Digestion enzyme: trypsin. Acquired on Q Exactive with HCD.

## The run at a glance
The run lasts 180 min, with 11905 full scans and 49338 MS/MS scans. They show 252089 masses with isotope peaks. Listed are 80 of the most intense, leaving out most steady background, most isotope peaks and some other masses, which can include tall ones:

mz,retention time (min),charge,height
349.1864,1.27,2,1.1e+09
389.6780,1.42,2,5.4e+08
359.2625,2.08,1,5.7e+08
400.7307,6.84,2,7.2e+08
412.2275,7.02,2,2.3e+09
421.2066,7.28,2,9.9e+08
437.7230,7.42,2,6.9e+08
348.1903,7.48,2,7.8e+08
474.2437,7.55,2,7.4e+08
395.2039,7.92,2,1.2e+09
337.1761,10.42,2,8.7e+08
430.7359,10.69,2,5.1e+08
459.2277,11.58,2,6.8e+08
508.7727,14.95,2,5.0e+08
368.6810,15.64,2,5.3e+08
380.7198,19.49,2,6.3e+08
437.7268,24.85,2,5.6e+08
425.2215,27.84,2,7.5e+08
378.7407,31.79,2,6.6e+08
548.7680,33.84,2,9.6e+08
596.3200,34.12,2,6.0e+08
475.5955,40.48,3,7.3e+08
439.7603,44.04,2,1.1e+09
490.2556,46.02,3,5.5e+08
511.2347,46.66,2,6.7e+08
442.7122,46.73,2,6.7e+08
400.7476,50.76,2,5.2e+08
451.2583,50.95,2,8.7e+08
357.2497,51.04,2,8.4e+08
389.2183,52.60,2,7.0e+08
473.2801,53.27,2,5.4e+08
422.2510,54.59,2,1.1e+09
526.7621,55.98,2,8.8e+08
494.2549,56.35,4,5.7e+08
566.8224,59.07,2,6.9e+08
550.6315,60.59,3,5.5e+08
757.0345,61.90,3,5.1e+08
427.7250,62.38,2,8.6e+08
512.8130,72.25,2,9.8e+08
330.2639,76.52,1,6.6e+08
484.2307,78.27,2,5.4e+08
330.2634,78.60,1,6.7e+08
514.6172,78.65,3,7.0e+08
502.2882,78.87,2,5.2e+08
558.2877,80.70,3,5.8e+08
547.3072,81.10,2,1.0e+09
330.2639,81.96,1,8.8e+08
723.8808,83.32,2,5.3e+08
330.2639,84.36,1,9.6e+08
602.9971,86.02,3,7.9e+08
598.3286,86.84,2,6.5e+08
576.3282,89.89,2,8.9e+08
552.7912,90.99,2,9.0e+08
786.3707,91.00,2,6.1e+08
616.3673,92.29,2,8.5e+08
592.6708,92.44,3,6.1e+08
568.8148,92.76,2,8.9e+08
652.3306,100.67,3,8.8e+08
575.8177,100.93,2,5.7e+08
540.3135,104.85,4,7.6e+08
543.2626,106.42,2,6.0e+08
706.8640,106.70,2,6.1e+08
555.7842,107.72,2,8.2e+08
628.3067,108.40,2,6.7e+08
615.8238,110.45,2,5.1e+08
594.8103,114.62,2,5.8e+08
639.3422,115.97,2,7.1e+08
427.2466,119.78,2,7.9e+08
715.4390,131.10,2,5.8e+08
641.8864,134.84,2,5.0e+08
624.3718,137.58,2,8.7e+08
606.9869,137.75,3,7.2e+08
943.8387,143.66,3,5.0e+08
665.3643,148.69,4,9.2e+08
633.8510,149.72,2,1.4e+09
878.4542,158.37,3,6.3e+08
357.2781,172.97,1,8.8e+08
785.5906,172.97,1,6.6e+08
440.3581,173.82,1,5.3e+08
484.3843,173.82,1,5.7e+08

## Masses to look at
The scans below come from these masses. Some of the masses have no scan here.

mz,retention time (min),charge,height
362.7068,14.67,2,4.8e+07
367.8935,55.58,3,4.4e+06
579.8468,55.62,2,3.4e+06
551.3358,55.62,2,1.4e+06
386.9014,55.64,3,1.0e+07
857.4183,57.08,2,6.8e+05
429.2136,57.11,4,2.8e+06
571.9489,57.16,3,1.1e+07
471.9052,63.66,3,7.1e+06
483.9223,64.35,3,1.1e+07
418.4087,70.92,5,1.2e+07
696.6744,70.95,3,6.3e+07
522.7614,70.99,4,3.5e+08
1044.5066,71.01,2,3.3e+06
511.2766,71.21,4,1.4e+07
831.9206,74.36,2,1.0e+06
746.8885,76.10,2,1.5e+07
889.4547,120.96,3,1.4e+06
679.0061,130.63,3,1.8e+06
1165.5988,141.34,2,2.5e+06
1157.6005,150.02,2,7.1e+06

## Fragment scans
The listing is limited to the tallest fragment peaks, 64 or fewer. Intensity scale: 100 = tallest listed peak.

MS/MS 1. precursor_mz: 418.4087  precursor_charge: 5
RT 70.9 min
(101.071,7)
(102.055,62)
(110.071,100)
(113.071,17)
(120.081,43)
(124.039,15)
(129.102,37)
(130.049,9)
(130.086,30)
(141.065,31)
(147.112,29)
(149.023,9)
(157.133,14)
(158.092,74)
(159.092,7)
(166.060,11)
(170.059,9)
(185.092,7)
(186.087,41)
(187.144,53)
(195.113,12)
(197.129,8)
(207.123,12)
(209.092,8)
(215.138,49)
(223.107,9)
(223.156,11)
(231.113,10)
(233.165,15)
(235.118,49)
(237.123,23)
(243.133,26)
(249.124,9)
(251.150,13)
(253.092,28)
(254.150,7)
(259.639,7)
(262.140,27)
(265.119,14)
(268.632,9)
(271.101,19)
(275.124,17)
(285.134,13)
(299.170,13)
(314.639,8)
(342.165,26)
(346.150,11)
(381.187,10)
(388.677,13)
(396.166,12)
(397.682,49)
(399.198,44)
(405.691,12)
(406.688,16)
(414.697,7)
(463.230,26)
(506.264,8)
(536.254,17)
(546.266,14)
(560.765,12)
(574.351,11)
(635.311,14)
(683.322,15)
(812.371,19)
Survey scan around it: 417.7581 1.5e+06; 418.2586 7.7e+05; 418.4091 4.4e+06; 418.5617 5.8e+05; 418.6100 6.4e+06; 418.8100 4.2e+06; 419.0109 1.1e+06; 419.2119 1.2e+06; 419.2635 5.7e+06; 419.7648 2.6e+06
Interpreted peaks: 147.11 -> y1, 262.14 -> y2, 399.20 -> y3, 536.25 -> y4, 268.63 -> y4²⁺, 683.32 -> y5, 342.17 -> y5²⁺, 812.37 -> y6, 406.69 -> y6²⁺, 463.23 -> y7²⁺, 186.09 -> b2, 299.17 -> b3, 129.10 -> y1-H2O, 130.09 -> y1-NH3, 381.19 -> y3-H2O, 397.68 -> y6-H2O²⁺, 158.09 -> a2, 187.14 -> int. TL-CO, 197.13 -> int. TL-H2O, 207.12 -> int. PH-CO, 215.14 -> int. TL, 223.16 -> int. HI-CO, 235.12 -> int. PH, 243.13 -> int. LE, 251.15 -> int. HI, 253.09 -> int. HD, 275.12 -> int. HH, 285.13 -> int. FH, 635.31 -> int. PHISAE, 102.06 -> immonium E, 110.07 -> immonium H, 120.08 -> immonium F
Likeliest peptide: NALEPHISAETLEFHHDK 99%

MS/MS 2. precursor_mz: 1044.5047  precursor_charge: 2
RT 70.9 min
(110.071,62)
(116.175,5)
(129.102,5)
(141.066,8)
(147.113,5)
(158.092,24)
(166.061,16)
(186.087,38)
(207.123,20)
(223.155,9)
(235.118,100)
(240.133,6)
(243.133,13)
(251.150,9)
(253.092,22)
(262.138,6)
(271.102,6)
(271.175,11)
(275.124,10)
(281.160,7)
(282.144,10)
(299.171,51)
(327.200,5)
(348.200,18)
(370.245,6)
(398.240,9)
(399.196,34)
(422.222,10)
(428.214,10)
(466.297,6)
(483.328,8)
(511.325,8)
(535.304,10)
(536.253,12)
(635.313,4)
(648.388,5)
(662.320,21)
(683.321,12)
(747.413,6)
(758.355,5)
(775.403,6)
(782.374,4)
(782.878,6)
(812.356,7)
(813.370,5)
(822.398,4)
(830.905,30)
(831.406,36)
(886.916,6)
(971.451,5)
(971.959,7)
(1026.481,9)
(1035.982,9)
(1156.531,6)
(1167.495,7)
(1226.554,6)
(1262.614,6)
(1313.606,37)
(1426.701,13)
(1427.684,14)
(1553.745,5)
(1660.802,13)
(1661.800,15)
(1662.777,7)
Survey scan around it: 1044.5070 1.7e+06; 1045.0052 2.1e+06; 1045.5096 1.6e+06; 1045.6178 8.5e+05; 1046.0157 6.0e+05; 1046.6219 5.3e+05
Same neutral mass as scan 1, in a different charge state and at about the same time. Shared peaks include that scan's b2, b3, y1, y2, y3, y4, y5 and y6.
Interpreted peaks: 147.11 -> y1, 262.14 -> y2, 399.20 -> y3, 536.25 -> y4, 683.32 -> y5, 812.36 -> y6, 1026.48 -> y8, 1226.55 -> y10, 1313.61 -> y11, 1426.70 -> y12, 782.37 -> y13²⁺, 1660.80 -> y14, 830.91 -> y14²⁺, 186.09 -> b2, 299.17 -> b3, 428.21 -> b4, 662.32 -> b6, 775.40 -> b7, 971.45 -> b17²⁺, 129.10 -> y1-H2O, 822.40 -> y14-NH3²⁺, 886.92 -> y15-NH3²⁺, 281.16 -> b3-H2O, 282.14 -> b3-NH3, 158.09 -> a2, 271.18 -> a3, 747.41 -> a7, 1035.98 -> precursor-NH3²⁺, 207.12 -> int. PH-CO, 223.16 -> int. HI-CO, 235.12 -> int. PH, 243.13 -> int. LE, 251.15 -> int. HI, 253.09 -> int. HD, 275.12 -> int. HH, 348.20 -> int. PHI, 635.31 -> int. PHISAE, 110.07 -> immonium H, 782.88 -> y13²⁺ 13C, 831.41 -> y14²⁺ 13C, 971.96 -> b17²⁺ 13C, 1661.80 -> y14 13C
Likeliest peptide: NALEPHISAETLEFHHDK 99%

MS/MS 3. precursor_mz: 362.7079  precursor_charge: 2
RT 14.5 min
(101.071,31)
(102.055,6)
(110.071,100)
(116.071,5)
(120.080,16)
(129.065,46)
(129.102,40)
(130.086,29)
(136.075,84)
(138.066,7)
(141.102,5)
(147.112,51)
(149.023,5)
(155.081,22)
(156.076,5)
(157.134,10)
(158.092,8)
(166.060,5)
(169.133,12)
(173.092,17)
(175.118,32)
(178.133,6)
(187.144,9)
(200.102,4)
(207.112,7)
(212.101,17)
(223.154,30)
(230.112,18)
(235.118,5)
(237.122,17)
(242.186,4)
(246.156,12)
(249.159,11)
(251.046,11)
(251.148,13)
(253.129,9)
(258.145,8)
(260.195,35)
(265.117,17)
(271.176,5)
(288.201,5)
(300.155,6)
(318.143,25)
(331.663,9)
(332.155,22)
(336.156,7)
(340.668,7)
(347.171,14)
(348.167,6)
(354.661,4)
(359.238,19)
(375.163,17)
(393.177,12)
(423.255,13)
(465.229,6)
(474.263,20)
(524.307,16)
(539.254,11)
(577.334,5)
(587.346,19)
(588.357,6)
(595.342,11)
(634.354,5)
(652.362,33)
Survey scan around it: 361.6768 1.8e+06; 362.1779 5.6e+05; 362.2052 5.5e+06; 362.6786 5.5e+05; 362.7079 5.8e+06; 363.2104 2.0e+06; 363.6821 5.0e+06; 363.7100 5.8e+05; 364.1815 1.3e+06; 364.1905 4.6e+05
Interpreted peaks: 147.11 -> y1, 260.20 -> y2, 423.26 -> y3, 524.31 -> y4, 595.34 -> y5, 652.36 -> y6, 129.07 -> b2, 200.10 -> b3, 129.10 -> y1-H2O, 130.09 -> y1-NH3, 242.19 -> y2-H2O, 577.33 -> y5-H2O, 634.35 -> y6-H2O, 101.07 -> a2, 212.10 -> int. GAT-H2O, 230.11 -> int. GAT, 318.14 -> int. ATY-H2O, 336.16 -> int. ATY, 393.18 -> int. GATY, 136.08 -> immonium Y
Likeliest peptide: AGATYIK as its M+1 isotope 99%

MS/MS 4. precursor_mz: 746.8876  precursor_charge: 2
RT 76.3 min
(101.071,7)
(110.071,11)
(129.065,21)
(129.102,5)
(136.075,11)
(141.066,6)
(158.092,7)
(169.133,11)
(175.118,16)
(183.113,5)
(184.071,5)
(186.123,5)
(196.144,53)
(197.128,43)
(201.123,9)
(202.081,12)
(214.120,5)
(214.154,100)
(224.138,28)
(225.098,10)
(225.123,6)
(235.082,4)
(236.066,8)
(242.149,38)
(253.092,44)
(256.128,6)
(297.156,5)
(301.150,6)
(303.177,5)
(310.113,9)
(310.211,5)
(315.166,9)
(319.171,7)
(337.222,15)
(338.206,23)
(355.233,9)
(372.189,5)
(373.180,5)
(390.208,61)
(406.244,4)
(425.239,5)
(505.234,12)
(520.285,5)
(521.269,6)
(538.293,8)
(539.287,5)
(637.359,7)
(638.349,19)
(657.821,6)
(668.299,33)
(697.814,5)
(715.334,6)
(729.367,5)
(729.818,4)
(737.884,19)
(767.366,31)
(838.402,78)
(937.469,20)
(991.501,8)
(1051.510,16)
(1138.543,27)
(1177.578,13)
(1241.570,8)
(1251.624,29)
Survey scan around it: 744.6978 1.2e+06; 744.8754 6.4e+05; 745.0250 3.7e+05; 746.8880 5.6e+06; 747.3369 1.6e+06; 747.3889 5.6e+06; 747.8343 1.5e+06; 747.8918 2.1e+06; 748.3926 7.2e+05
Interpreted peaks: 175.12 -> y1, 303.18 -> y3, 390.21 -> y4, 505.23 -> y5, 668.30 -> y6, 767.37 -> y7, 838.40 -> y8, 937.47 -> y9, 1051.51 -> y10, 1138.54 -> y11, 1251.62 -> y12, 242.15 -> b2, 355.23 -> b3, 158.09 -> y1-NH3, 373.18 -> y4-NH3, 224.14 -> b2-H2O, 225.12 -> b2-NH3, 337.22 -> b3-H2O, 338.21 -> b3-NH3, 425.24 -> b4-NH3, 538.29 -> b5-H2O, 637.36 -> b6-H2O, 638.35 -> b6-NH3, 101.07 -> a1, 214.15 -> a2, 737.88 -> precursor-H2O²⁺, 129.07 -> int. GA, 183.11 -> int. LS-H2O, 184.07 -> int. SN-H2O, 186.12 -> int. NV-CO, 201.12 -> int. LS, 202.08 -> int. SN, 214.12 -> int. NV, 297.16 -> int. LSN-H2O, 301.15 -> int. SNV, 315.17 -> int. LSN, 372.19 -> int. SNVA, 136.08 -> immonium Y
Likeliest peptide: QILSNVAVYDSGAR 99%

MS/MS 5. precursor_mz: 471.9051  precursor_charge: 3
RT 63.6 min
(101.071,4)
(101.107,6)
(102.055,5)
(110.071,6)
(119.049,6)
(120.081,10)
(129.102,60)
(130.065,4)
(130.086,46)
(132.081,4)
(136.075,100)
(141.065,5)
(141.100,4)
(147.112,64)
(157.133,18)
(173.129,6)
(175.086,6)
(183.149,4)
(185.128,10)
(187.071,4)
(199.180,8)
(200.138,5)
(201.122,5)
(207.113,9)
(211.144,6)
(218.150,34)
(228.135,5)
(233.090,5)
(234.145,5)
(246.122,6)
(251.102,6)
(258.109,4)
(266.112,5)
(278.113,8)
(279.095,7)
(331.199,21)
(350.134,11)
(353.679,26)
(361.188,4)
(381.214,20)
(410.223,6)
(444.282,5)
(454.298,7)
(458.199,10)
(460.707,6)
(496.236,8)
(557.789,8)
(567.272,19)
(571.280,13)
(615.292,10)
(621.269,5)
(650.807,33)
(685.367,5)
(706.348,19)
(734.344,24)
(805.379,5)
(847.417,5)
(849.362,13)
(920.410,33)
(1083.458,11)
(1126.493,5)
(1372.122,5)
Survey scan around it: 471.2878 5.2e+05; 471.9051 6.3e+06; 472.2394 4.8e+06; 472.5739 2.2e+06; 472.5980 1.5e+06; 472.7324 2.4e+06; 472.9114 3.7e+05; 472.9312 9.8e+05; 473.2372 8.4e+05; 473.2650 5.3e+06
Interpreted peaks: 147.11 -> y1, 218.15 -> y2, 381.21 -> y3, 496.24 -> y4, 567.27 -> y5, 557.79 -> y9²⁺, 615.29 -> y10²⁺, 650.81 -> y11²⁺, 185.13 -> b2, 571.28 -> b5, 734.34 -> b6, 847.42 -> b7, 129.10 -> y1-H2O, 130.09 -> y1-NH3, 200.14 -> y2-H2O, 201.12 -> y2-NH3, 157.13 -> a2, 706.35 -> a6, 187.07 -> int. AD, 251.10 -> int. DY-CO, 279.10 -> int. DY, 350.13 -> int. ADY, 458.20 -> int. ADRD, 101.11 -> immonium K, 136.08 -> immonium Y
Likeliest peptide: IADRDYLADYAK 99%

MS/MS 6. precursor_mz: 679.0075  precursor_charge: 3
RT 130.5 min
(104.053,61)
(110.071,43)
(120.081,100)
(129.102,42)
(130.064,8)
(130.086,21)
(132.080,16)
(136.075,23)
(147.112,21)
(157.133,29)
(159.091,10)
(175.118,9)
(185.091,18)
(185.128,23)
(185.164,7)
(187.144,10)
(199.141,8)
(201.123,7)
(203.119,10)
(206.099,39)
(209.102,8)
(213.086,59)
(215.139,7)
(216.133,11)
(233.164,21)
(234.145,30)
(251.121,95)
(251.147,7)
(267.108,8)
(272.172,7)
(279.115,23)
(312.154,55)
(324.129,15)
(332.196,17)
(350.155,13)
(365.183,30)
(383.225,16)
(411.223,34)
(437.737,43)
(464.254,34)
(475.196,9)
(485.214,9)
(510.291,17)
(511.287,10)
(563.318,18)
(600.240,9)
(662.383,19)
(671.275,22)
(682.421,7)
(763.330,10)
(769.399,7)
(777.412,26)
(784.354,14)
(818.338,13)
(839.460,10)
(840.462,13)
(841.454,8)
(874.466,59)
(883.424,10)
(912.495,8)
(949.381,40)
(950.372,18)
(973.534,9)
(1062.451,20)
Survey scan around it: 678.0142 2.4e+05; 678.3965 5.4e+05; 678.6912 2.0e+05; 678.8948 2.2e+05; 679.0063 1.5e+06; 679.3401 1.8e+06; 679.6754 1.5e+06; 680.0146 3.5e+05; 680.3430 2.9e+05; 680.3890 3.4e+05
Interpreted peaks: 147.11 -> y1, 234.15 -> y2, 365.18 -> y3, 464.25 -> y4, 563.32 -> y5, 662.38 -> y6, 777.41 -> y7, 874.47 -> y8, 437.74 -> y8²⁺, 973.53 -> y9, 279.12 -> b2, 350.16 -> b3, 763.33 -> b6, 949.38 -> b8, 475.20 -> b8²⁺, 1062.45 -> b9, 129.10 -> y1-H2O, 130.09 -> y1-NH3, 216.13 -> y2-H2O, 251.12 -> a2, 185.09 -> int. PD-CO, 199.14 -> int. VV, 209.10 -> int. HA, 213.09 -> int. PD, 267.11 -> int. EH, 312.15 -> int. VPD, 324.13 -> int. HAD, 411.22 -> int. VPDV, 485.21 -> int. AFEH, 510.29 -> int. PDVVV, 104.05 -> immonium M, 110.07 -> immonium H, 120.08 -> immonium F
Likeliest peptide: MFAFEHADIVPDVVVMSK 99%

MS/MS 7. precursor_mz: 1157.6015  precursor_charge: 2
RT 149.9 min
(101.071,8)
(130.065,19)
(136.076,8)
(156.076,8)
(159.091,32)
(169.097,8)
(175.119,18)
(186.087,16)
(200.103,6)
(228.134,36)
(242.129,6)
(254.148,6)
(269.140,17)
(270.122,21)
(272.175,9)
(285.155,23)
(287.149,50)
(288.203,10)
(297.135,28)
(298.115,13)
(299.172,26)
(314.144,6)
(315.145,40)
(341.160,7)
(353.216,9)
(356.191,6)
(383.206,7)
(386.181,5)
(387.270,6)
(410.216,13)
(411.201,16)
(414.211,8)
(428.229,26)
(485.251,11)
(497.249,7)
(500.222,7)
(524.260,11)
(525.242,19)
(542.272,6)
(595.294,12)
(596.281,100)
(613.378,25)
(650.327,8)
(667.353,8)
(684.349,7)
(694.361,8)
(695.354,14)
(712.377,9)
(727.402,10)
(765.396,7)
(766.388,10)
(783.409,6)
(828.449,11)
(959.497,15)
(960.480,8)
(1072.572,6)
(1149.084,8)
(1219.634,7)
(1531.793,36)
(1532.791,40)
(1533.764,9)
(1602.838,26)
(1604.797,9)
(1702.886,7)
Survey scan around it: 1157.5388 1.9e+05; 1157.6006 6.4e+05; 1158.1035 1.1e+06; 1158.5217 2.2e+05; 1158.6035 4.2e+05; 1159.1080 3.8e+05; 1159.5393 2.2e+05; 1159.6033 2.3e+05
Interpreted peaks: 175.12 -> y1, 288.20 -> y2, 387.27 -> y3, 613.38 -> y5, 727.40 -> y6, 828.45 -> y7, 959.50 -> y8, 1072.57 -> y9, 1219.63 -> y10, 667.35 -> y11²⁺, 1531.79 -> y13, 766.39 -> y13²⁺, 1602.84 -> y14, 315.15 -> b2, 428.23 -> b3, 542.27 -> b4, 712.38 -> b6, 783.41 -> b7, 297.14 -> b2-H2O, 298.12 -> b2-NH3, 410.22 -> b3-H2O, 411.20 -> b3-NH3, 524.26 -> b4-H2O, 525.24 -> b4-NH3, 595.29 -> b5-H2O, 596.28 -> b5-NH3, 694.36 -> b6-H2O, 695.35 -> b6-NH3, 765.40 -> b7-H2O, 101.07 -> a1, 287.15 -> a2, 1149.08 -> precursor-NH3²⁺, 169.10 -> int. AP, 186.09 -> int. NA, 228.13 -> int. IN, 285.16 -> int. NAV, 299.17 -> int. INA, 356.19 -> int. NAVA, 414.21 -> int. WIN, 485.25 -> int. WINA, 159.09 -> immonium W, 1532.79 -> y13 13C
Likeliest peptide: QWINAVAPTNFLMTNPEVLR 99%

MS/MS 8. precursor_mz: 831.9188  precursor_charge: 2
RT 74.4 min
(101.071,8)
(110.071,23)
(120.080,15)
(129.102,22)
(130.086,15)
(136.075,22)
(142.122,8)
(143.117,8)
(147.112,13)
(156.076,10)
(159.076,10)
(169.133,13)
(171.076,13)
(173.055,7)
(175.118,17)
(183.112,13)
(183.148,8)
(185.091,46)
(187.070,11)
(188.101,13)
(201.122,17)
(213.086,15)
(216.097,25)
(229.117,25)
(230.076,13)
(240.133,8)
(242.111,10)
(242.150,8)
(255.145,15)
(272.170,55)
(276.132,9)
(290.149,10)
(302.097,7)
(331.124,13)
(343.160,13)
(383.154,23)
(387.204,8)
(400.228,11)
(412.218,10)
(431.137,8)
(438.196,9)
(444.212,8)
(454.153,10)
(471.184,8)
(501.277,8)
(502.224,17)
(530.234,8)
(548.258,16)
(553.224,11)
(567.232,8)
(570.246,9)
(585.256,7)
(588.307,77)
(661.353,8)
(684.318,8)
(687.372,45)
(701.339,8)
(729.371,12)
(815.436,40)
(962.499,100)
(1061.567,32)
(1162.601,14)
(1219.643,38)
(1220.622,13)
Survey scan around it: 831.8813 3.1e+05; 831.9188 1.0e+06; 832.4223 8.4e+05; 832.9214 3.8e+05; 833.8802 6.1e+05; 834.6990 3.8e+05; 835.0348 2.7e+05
Interpreted peaks: 175.12 -> y1, 272.17 -> y2, 400.23 -> y3, 501.28 -> y4, 588.31 -> y5, 687.37 -> y6, 815.44 -> y7, 962.50 -> y8, 1061.57 -> y9, 1162.60 -> y10, 1219.64 -> y11, 229.12 -> b2, 343.16 -> b3, 444.21 -> b4, 701.34 -> b7, 255.15 -> y2-NH3, 585.26 -> b6-NH3, 684.32 -> b7-NH3, 201.12 -> a2, 159.08 -> int. TG, 188.10 -> int. NT-CO, 216.10 -> int. NT, 230.08 -> int. DN, 276.13 -> int. FQ, 331.12 -> int. DNT, 101.07 -> immonium Q, 120.08 -> immonium F
Likeliest peptide: IDNTGTVFQVSTQPR 90%

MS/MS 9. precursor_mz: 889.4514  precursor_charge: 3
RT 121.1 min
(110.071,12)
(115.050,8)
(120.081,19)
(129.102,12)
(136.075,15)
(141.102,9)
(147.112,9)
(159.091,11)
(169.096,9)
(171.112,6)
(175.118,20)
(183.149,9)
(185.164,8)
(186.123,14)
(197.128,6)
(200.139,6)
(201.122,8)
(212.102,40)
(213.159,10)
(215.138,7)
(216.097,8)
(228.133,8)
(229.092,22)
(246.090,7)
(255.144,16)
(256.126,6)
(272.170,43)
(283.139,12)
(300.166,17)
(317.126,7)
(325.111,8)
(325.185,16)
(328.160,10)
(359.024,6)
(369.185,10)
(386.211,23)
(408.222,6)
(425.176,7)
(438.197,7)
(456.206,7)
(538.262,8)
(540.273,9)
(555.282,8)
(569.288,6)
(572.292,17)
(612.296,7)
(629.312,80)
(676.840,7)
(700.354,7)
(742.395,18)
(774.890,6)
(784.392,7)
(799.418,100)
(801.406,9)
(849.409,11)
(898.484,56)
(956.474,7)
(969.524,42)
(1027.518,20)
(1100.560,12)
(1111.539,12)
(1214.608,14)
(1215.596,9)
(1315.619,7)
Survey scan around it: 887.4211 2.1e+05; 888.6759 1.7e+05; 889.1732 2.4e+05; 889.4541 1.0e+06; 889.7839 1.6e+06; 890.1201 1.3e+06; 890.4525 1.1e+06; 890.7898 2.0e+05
Interpreted peaks: 175.12 -> y1, 272.17 -> y2, 386.21 -> y3, 572.29 -> y4, 629.31 -> y5, 742.40 -> y6, 799.42 -> y7, 898.48 -> y8, 969.52 -> y9, 1100.56 -> y10, 1214.61 -> y11, 115.05 -> b2, 229.09 -> b3, 328.16 -> b4, 555.28 -> b6, 956.47 -> b9, 1027.52 -> b10, 849.41 -> b16²⁺, 255.14 -> y2-NH3, 369.19 -> y3-NH3, 425.18 -> b5-NH3, 538.26 -> b6-NH3, 774.89 -> b15-H2O²⁺, 300.17 -> a4, 141.10 -> int. AP-CO, 169.10 -> int. AP, 171.11 -> int. AV, 197.13 -> int. LT-H2O, 200.14 -> int. NL-CO, 201.12 -> int. LS, 212.10 -> int. PN, 215.14 -> int. LT, 216.10 -> int. TN, 228.13 -> int. NL, 246.09 -> int. NM, 283.14 -> int. APN, 317.13 -> int. NMA, 325.19 -> int. PNL, 540.27 -> int. PNLTN, 159.09 -> immonium W
Likeliest peptide: GGNVNLSK[Carbamidomethyl]EAPNLTNMAVGLGWNPR 70%

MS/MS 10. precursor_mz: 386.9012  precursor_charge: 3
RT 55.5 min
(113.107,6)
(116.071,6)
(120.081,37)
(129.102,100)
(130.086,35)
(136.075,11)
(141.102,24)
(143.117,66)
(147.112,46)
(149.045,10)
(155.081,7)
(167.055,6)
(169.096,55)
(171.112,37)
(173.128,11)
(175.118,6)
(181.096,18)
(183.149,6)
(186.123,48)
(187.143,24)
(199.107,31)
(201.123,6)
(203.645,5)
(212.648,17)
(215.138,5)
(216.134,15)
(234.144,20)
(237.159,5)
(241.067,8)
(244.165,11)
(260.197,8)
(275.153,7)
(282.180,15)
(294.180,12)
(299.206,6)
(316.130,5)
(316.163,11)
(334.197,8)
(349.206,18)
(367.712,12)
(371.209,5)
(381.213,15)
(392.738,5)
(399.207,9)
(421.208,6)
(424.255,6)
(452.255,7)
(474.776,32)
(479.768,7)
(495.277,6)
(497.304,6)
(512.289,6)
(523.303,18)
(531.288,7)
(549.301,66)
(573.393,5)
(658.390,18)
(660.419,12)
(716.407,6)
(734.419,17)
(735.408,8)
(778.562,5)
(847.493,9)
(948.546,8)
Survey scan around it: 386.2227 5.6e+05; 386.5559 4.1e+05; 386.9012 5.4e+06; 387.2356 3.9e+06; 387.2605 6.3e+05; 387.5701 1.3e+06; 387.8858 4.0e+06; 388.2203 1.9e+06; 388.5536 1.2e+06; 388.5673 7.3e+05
Interpreted peaks: 147.11 -> y1, 234.14 -> y2, 381.21 -> y3, 452.26 -> y4, 549.30 -> y5, 275.15 -> y5²⁺, 734.42 -> y6, 367.71 -> y6²⁺, 847.49 -> y7, 424.26 -> y7²⁺, 948.55 -> y8, 474.78 -> y8²⁺, 523.30 -> y9²⁺, 349.21 -> y9³⁺, 129.10 -> y1-H2O, 130.09 -> y1-NH3, 216.13 -> y2-H2O, 531.29 -> y5-H2O, 716.41 -> y6-H2O, 294.18 -> b3-H2O, 183.15 -> a2, 316.16 -> int. PAF, 497.30 -> int. PTLK[Carbamidomethyl], 120.08 -> immonium F
Likeliest peptide: IPTLK[Carbamidomethyl]PAFSK 90%

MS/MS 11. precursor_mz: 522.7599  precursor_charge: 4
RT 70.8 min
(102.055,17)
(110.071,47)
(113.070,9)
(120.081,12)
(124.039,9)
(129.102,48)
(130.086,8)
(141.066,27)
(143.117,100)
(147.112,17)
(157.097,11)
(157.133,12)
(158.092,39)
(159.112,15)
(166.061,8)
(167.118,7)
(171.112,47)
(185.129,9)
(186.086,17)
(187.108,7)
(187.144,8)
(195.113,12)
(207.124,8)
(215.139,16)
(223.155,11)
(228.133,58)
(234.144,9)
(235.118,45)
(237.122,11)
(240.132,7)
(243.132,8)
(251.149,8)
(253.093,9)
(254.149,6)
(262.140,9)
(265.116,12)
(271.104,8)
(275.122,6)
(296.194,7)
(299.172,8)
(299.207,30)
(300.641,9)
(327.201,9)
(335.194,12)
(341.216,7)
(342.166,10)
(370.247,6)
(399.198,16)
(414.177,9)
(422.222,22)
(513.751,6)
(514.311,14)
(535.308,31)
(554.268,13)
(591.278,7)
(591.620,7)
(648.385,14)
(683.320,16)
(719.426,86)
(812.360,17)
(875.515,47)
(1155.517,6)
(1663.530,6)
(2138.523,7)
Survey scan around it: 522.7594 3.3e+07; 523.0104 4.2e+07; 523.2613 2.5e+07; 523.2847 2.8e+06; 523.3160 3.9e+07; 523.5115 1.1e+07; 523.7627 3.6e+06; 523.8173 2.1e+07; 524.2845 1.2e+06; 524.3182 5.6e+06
The same neutral mass as scan 1, in a different charge state and at about the same time. Shared peaks include that scan's b2, b3, y1, y2, y3, y5, y5²⁺ and y6.
Interpreted peaks: 147.11 -> y1, 262.14 -> y2, 399.20 -> y3, 683.32 -> y5, 342.17 -> y5²⁺, 812.36 -> y6, 513.75 -> y8²⁺, 554.27 -> y14³⁺, 186.09 -> b2, 299.17 -> b3, 129.10 -> y1-H2O, 130.09 -> y1-NH3, 158.09 -> a2, 414.18 -> int. EFH, 102.06 -> immonium E, 110.07 -> immonium H, 120.08 -> immonium F
Likeliest peptide: NALEPHISAETLEFHHDK 99%
Likely co-fragmented peptide: GLGVAIISTSK, charge 2, m/z 523.32; its peaks: 171.11 -> b2, 228.13 -> b3, 234.14 -> y2, 327.20 -> b4, 335.19 -> y3, 422.22 -> y4, 535.31 -> y5, 648.39 -> y6, 719.43 -> y7, 875.52 -> y9

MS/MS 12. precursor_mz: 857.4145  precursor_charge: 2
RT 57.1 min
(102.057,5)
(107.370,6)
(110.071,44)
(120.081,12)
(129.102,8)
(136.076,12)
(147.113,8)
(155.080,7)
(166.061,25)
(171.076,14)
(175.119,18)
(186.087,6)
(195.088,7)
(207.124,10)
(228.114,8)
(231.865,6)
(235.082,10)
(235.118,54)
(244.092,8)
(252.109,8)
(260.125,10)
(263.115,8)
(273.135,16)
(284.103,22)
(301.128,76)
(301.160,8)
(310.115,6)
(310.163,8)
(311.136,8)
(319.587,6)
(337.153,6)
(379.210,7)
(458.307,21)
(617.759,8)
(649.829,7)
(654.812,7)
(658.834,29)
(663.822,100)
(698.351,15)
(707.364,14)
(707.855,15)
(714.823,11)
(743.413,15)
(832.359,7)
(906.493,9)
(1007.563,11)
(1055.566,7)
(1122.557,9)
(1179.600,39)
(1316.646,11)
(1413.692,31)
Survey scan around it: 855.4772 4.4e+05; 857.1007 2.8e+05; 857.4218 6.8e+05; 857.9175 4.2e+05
Interpreted peaks: 175.12 -> y1, 458.31 -> y4, 906.49 -> y8, 1007.56 -> y9, 1122.56 -> y10, 1179.60 -> y11, 1316.65 -> y12, 658.83 -> y12²⁺, 1413.69 -> y13, 707.36 -> y13²⁺, 301.13 -> b2, 649.83 -> y12-H2O²⁺, 698.35 -> y13-H2O²⁺, 273.14 -> a2, 195.09 -> int. HG, 207.12 -> int. HP-CO, 235.12 -> int. HP, 310.12 -> int. HGD, 110.07 -> immonium H, 136.08 -> immonium Y
Likeliest peptide: YHPHGDTAVYDAIVR 99%

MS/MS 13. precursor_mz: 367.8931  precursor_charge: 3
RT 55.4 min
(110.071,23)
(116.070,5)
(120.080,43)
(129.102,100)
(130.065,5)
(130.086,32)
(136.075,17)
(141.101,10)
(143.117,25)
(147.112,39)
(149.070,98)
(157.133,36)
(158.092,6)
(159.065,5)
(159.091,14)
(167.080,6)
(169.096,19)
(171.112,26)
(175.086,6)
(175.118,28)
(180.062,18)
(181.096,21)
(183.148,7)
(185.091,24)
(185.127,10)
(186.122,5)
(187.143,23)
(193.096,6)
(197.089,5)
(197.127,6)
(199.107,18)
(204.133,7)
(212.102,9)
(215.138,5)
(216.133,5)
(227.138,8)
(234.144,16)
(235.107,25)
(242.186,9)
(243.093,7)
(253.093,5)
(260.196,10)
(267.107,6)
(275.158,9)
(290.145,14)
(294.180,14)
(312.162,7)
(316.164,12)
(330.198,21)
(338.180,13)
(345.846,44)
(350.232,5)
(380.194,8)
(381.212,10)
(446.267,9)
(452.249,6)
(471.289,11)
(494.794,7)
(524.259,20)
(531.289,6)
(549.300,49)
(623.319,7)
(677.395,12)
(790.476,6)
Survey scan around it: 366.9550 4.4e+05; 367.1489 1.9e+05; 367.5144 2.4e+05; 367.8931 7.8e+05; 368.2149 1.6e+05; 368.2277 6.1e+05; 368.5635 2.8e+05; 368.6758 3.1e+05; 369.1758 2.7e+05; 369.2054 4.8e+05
Relative to scan 10, this peptide measures about 57.02 Da lighter. Recurring here: scan 10's y1, y2, y3, y4 and y5. Shifted by that mass, divided by the ion's charge: scan 10's y6 to 677.40, y7 to 790.48, y8²⁺ to 446.27, y9²⁺ to 494.79.
Interpreted peaks: 147.11 -> y1, 234.14 -> y2, 381.21 -> y3, 452.25 -> y4, 549.30 -> y5, 677.40 -> y6, 790.48 -> y7, 446.27 -> y8²⁺, 494.79 -> y9²⁺, 129.10 -> y1-H2O, 130.09 -> y1-NH3, 216.13 -> y2-H2O, 531.29 -> y5-H2O, 330.20 -> y6-H2O²⁺, 294.18 -> b3-H2O, 183.15 -> a2, 316.16 -> int. PAF, 120.08 -> immonium F
Likeliest peptide: IPTLKPAFSK 99%

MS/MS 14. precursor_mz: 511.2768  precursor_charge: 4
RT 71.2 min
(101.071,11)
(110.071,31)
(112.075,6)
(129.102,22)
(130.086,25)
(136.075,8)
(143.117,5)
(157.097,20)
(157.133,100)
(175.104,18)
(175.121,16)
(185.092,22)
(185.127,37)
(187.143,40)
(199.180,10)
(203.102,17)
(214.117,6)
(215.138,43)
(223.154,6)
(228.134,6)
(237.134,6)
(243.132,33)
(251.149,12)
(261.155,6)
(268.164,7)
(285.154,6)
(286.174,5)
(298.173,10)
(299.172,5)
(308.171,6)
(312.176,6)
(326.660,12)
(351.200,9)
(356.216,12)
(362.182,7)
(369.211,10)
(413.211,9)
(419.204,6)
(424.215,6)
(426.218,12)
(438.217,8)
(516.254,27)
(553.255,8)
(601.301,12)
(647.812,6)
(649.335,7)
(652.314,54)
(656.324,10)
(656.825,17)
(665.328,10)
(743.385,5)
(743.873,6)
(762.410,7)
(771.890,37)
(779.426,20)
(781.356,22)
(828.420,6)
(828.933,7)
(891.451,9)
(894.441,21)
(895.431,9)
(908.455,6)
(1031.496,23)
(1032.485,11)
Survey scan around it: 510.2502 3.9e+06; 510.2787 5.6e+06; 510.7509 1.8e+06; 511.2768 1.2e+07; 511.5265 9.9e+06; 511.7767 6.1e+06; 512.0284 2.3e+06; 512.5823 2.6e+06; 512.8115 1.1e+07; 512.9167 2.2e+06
Interpreted peaks: 175.12 -> y1, 312.18 -> y2, 426.22 -> y3, 652.31 -> y5, 326.66 -> y5²⁺, 781.36 -> y6, 894.44 -> y7, 1031.50 -> y8, 516.25 -> y8²⁺, 601.30 -> y10²⁺, 665.33 -> y11²⁺, 743.39 -> y13²⁺, 771.89 -> y14²⁺, 828.42 -> y15²⁺, 185.13 -> b2, 286.17 -> b3, 656.32 -> y11-H2O²⁺, 656.83 -> y11-NH3²⁺, 268.16 -> b3-H2O, 369.21 -> b4-H2O, 157.13 -> a2, 129.10 -> int. GV-CO, 157.10 -> int. GV, 185.09 -> int. TT-H2O, 187.14 -> int. LT-CO, 203.10 -> int. TT, 214.12 -> int. GGV, 215.14 -> int. LT, 223.15 -> int. HL-CO, 228.13 -> int. VQ, 237.13 -> int. VH, 243.13 -> int. LE, 251.15 -> int. HL, 285.15 -> int. GVQ, 299.17 -> int. VQA, 308.17 -> int. AVH, 101.07 -> immonium Q, 110.07 -> immonium H
Likeliest peptide: ALTTIGGVQAVHLEPENHR 99%

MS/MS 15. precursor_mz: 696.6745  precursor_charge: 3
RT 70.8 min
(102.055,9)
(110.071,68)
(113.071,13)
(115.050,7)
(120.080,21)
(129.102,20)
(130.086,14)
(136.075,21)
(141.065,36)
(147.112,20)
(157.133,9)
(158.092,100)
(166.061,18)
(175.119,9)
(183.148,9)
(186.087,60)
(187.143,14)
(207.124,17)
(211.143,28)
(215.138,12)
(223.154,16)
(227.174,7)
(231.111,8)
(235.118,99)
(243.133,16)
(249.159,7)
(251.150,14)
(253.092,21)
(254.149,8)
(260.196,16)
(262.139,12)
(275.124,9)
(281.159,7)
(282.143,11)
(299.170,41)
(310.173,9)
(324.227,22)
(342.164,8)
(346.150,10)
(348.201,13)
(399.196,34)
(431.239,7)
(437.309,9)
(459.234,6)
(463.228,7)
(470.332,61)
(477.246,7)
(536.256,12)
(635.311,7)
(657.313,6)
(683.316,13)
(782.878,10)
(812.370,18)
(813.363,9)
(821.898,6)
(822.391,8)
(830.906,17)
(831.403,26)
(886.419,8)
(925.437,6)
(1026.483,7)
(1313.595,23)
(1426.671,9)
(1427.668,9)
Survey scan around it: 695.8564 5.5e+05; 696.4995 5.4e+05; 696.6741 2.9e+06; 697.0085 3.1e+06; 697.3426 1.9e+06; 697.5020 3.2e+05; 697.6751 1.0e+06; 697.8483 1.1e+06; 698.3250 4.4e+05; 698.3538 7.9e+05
Same neutral mass as scan 1, in a different charge state and at about the same time. The peaks in common include that scan's y1, y2, y3, y4, y5, y5²⁺, y6 and y7²⁺.
Interpreted peaks: 147.11 -> y1, 262.14 -> y2, 399.20 -> y3, 536.26 -> y4, 683.32 -> y5, 342.16 -> y5²⁺, 812.37 -> y6, 925.44 -> y7, 463.23 -> y7²⁺, 1026.48 -> y8, 1313.60 -> y11, 657.31 -> y11²⁺, 1426.67 -> y12, 830.91 -> y14²⁺, 186.09 -> b2, 299.17 -> b3, 129.10 -> y1-H2O, 130.09 -> y1-NH3, 821.90 -> y14-H2O²⁺, 822.39 -> y14-NH3²⁺, 886.42 -> y15-H2O²⁺, 281.16 -> b3-H2O, 282.14 -> b3-NH3, 158.09 -> a2, 187.14 -> int. TL-CO, 207.12 -> int. PH-CO, 215.14 -> int. TL, 223.15 -> int. HI-CO, 235.12 -> int. PH, 243.13 -> int. LE, 251.15 -> int. HI, 253.09 -> int. HD, 275.12 -> int. HH, 348.20 -> int. PHI, 477.25 -> int. LEPH, 635.31 -> int. PHISAE, 102.06 -> immonium E, 110.07 -> immonium H, 120.08 -> immonium F, 831.40 -> y14²⁺ 13C, 1427.67 -> y12 13C
Likeliest peptide: NALEPHISAETLEFHHDK 99%

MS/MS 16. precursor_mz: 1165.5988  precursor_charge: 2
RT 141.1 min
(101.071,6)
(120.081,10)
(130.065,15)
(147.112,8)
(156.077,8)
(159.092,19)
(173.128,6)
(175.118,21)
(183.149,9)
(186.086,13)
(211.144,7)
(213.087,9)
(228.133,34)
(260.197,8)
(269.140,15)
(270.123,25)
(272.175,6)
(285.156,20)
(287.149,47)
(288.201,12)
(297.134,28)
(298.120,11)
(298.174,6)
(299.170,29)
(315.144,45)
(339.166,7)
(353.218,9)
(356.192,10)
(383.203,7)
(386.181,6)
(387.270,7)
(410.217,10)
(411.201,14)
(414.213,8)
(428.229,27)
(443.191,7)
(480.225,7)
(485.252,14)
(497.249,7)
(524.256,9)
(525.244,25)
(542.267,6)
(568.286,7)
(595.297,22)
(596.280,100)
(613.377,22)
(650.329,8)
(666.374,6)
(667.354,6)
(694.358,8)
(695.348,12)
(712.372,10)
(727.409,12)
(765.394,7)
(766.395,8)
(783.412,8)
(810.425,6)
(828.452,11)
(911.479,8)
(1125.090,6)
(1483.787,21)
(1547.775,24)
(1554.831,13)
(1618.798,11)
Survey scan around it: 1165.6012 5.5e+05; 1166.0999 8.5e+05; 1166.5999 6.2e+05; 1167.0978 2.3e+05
Compared with scan 7, the neutral mass is about 15.99 Da heavier. The peaks in common include that scan's b4, b6, b7, y1, y2, y3, y6 and y7. Moved by the same mass: scan 7's y13 to 1547.78, y14 to 1618.80.
Interpreted peaks: 175.12 -> y1, 288.20 -> y2, 387.27 -> y3, 727.41 -> y6, 828.45 -> y7, 1547.78 -> y13, 1618.80 -> y14, 315.14 -> b2, 428.23 -> b3, 542.27 -> b4, 712.37 -> b6, 783.41 -> b7, 1483.79 -> y13-CH4SO, 1554.83 -> y14-CH4SO, 297.13 -> b2-H2O, 298.12 -> b2-NH3, 410.22 -> b3-H2O, 411.20 -> b3-NH3, 524.26 -> b4-H2O, 525.24 -> b4-NH3, 595.30 -> b5-H2O, 596.28 -> b5-NH3, 694.36 -> b6-H2O, 695.35 -> b6-NH3, 765.39 -> b7-H2O, 766.40 -> b7-NH3, 101.07 -> a1, 287.15 -> a2, 186.09 -> int. NA, 228.13 -> int. IN, 285.16 -> int. NAV, 299.17 -> int. INA, 356.19 -> int. NAVA, 414.21 -> int. WIN, 485.25 -> int. WINA, 120.08 -> immonium F, 159.09 -> immonium W
Likeliest peptide: QWINAVAPTNFLM[Oxidation]TNPEVLR 99%

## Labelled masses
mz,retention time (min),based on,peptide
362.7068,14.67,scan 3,AGATYIK as its M+1 isotope
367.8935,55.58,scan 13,IPTLKPAFSK
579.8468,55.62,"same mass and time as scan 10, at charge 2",IPTLK[Carbamidomethyl]PAFSK
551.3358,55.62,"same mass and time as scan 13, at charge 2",IPTLKPAFSK
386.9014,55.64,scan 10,IPTLK[Carbamidomethyl]PAFSK
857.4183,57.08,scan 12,YHPHGDTAVYDAIVR
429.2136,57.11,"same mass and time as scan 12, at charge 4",YHPHGDTAVYDAIVR
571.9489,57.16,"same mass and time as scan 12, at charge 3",YHPHGDTAVYDAIVR
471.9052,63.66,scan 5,IADRDYLADYAK
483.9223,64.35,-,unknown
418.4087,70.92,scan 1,NALEPHISAETLEFHHDK
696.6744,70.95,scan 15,NALEPHISAETLEFHHDK
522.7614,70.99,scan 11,NALEPHISAETLEFHHDK
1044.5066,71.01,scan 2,NALEPHISAETLEFHHDK
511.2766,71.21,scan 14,ALTTIGGVQAVHLEPENHR
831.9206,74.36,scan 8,IDNTGTVFQVSTQPR
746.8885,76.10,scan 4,QILSNVAVYDSGAR
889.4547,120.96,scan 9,GGNVNLSK[Carbamidomethyl]EAPNLTNMAVGLGWNPR (uncertain)
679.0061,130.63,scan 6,MFAFEHADIVPDVVVMSK
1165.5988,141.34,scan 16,QWINAVAPTNFLM[Oxidation]TNPEVLR
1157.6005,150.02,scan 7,QWINAVAPTNFLMTNPEVLR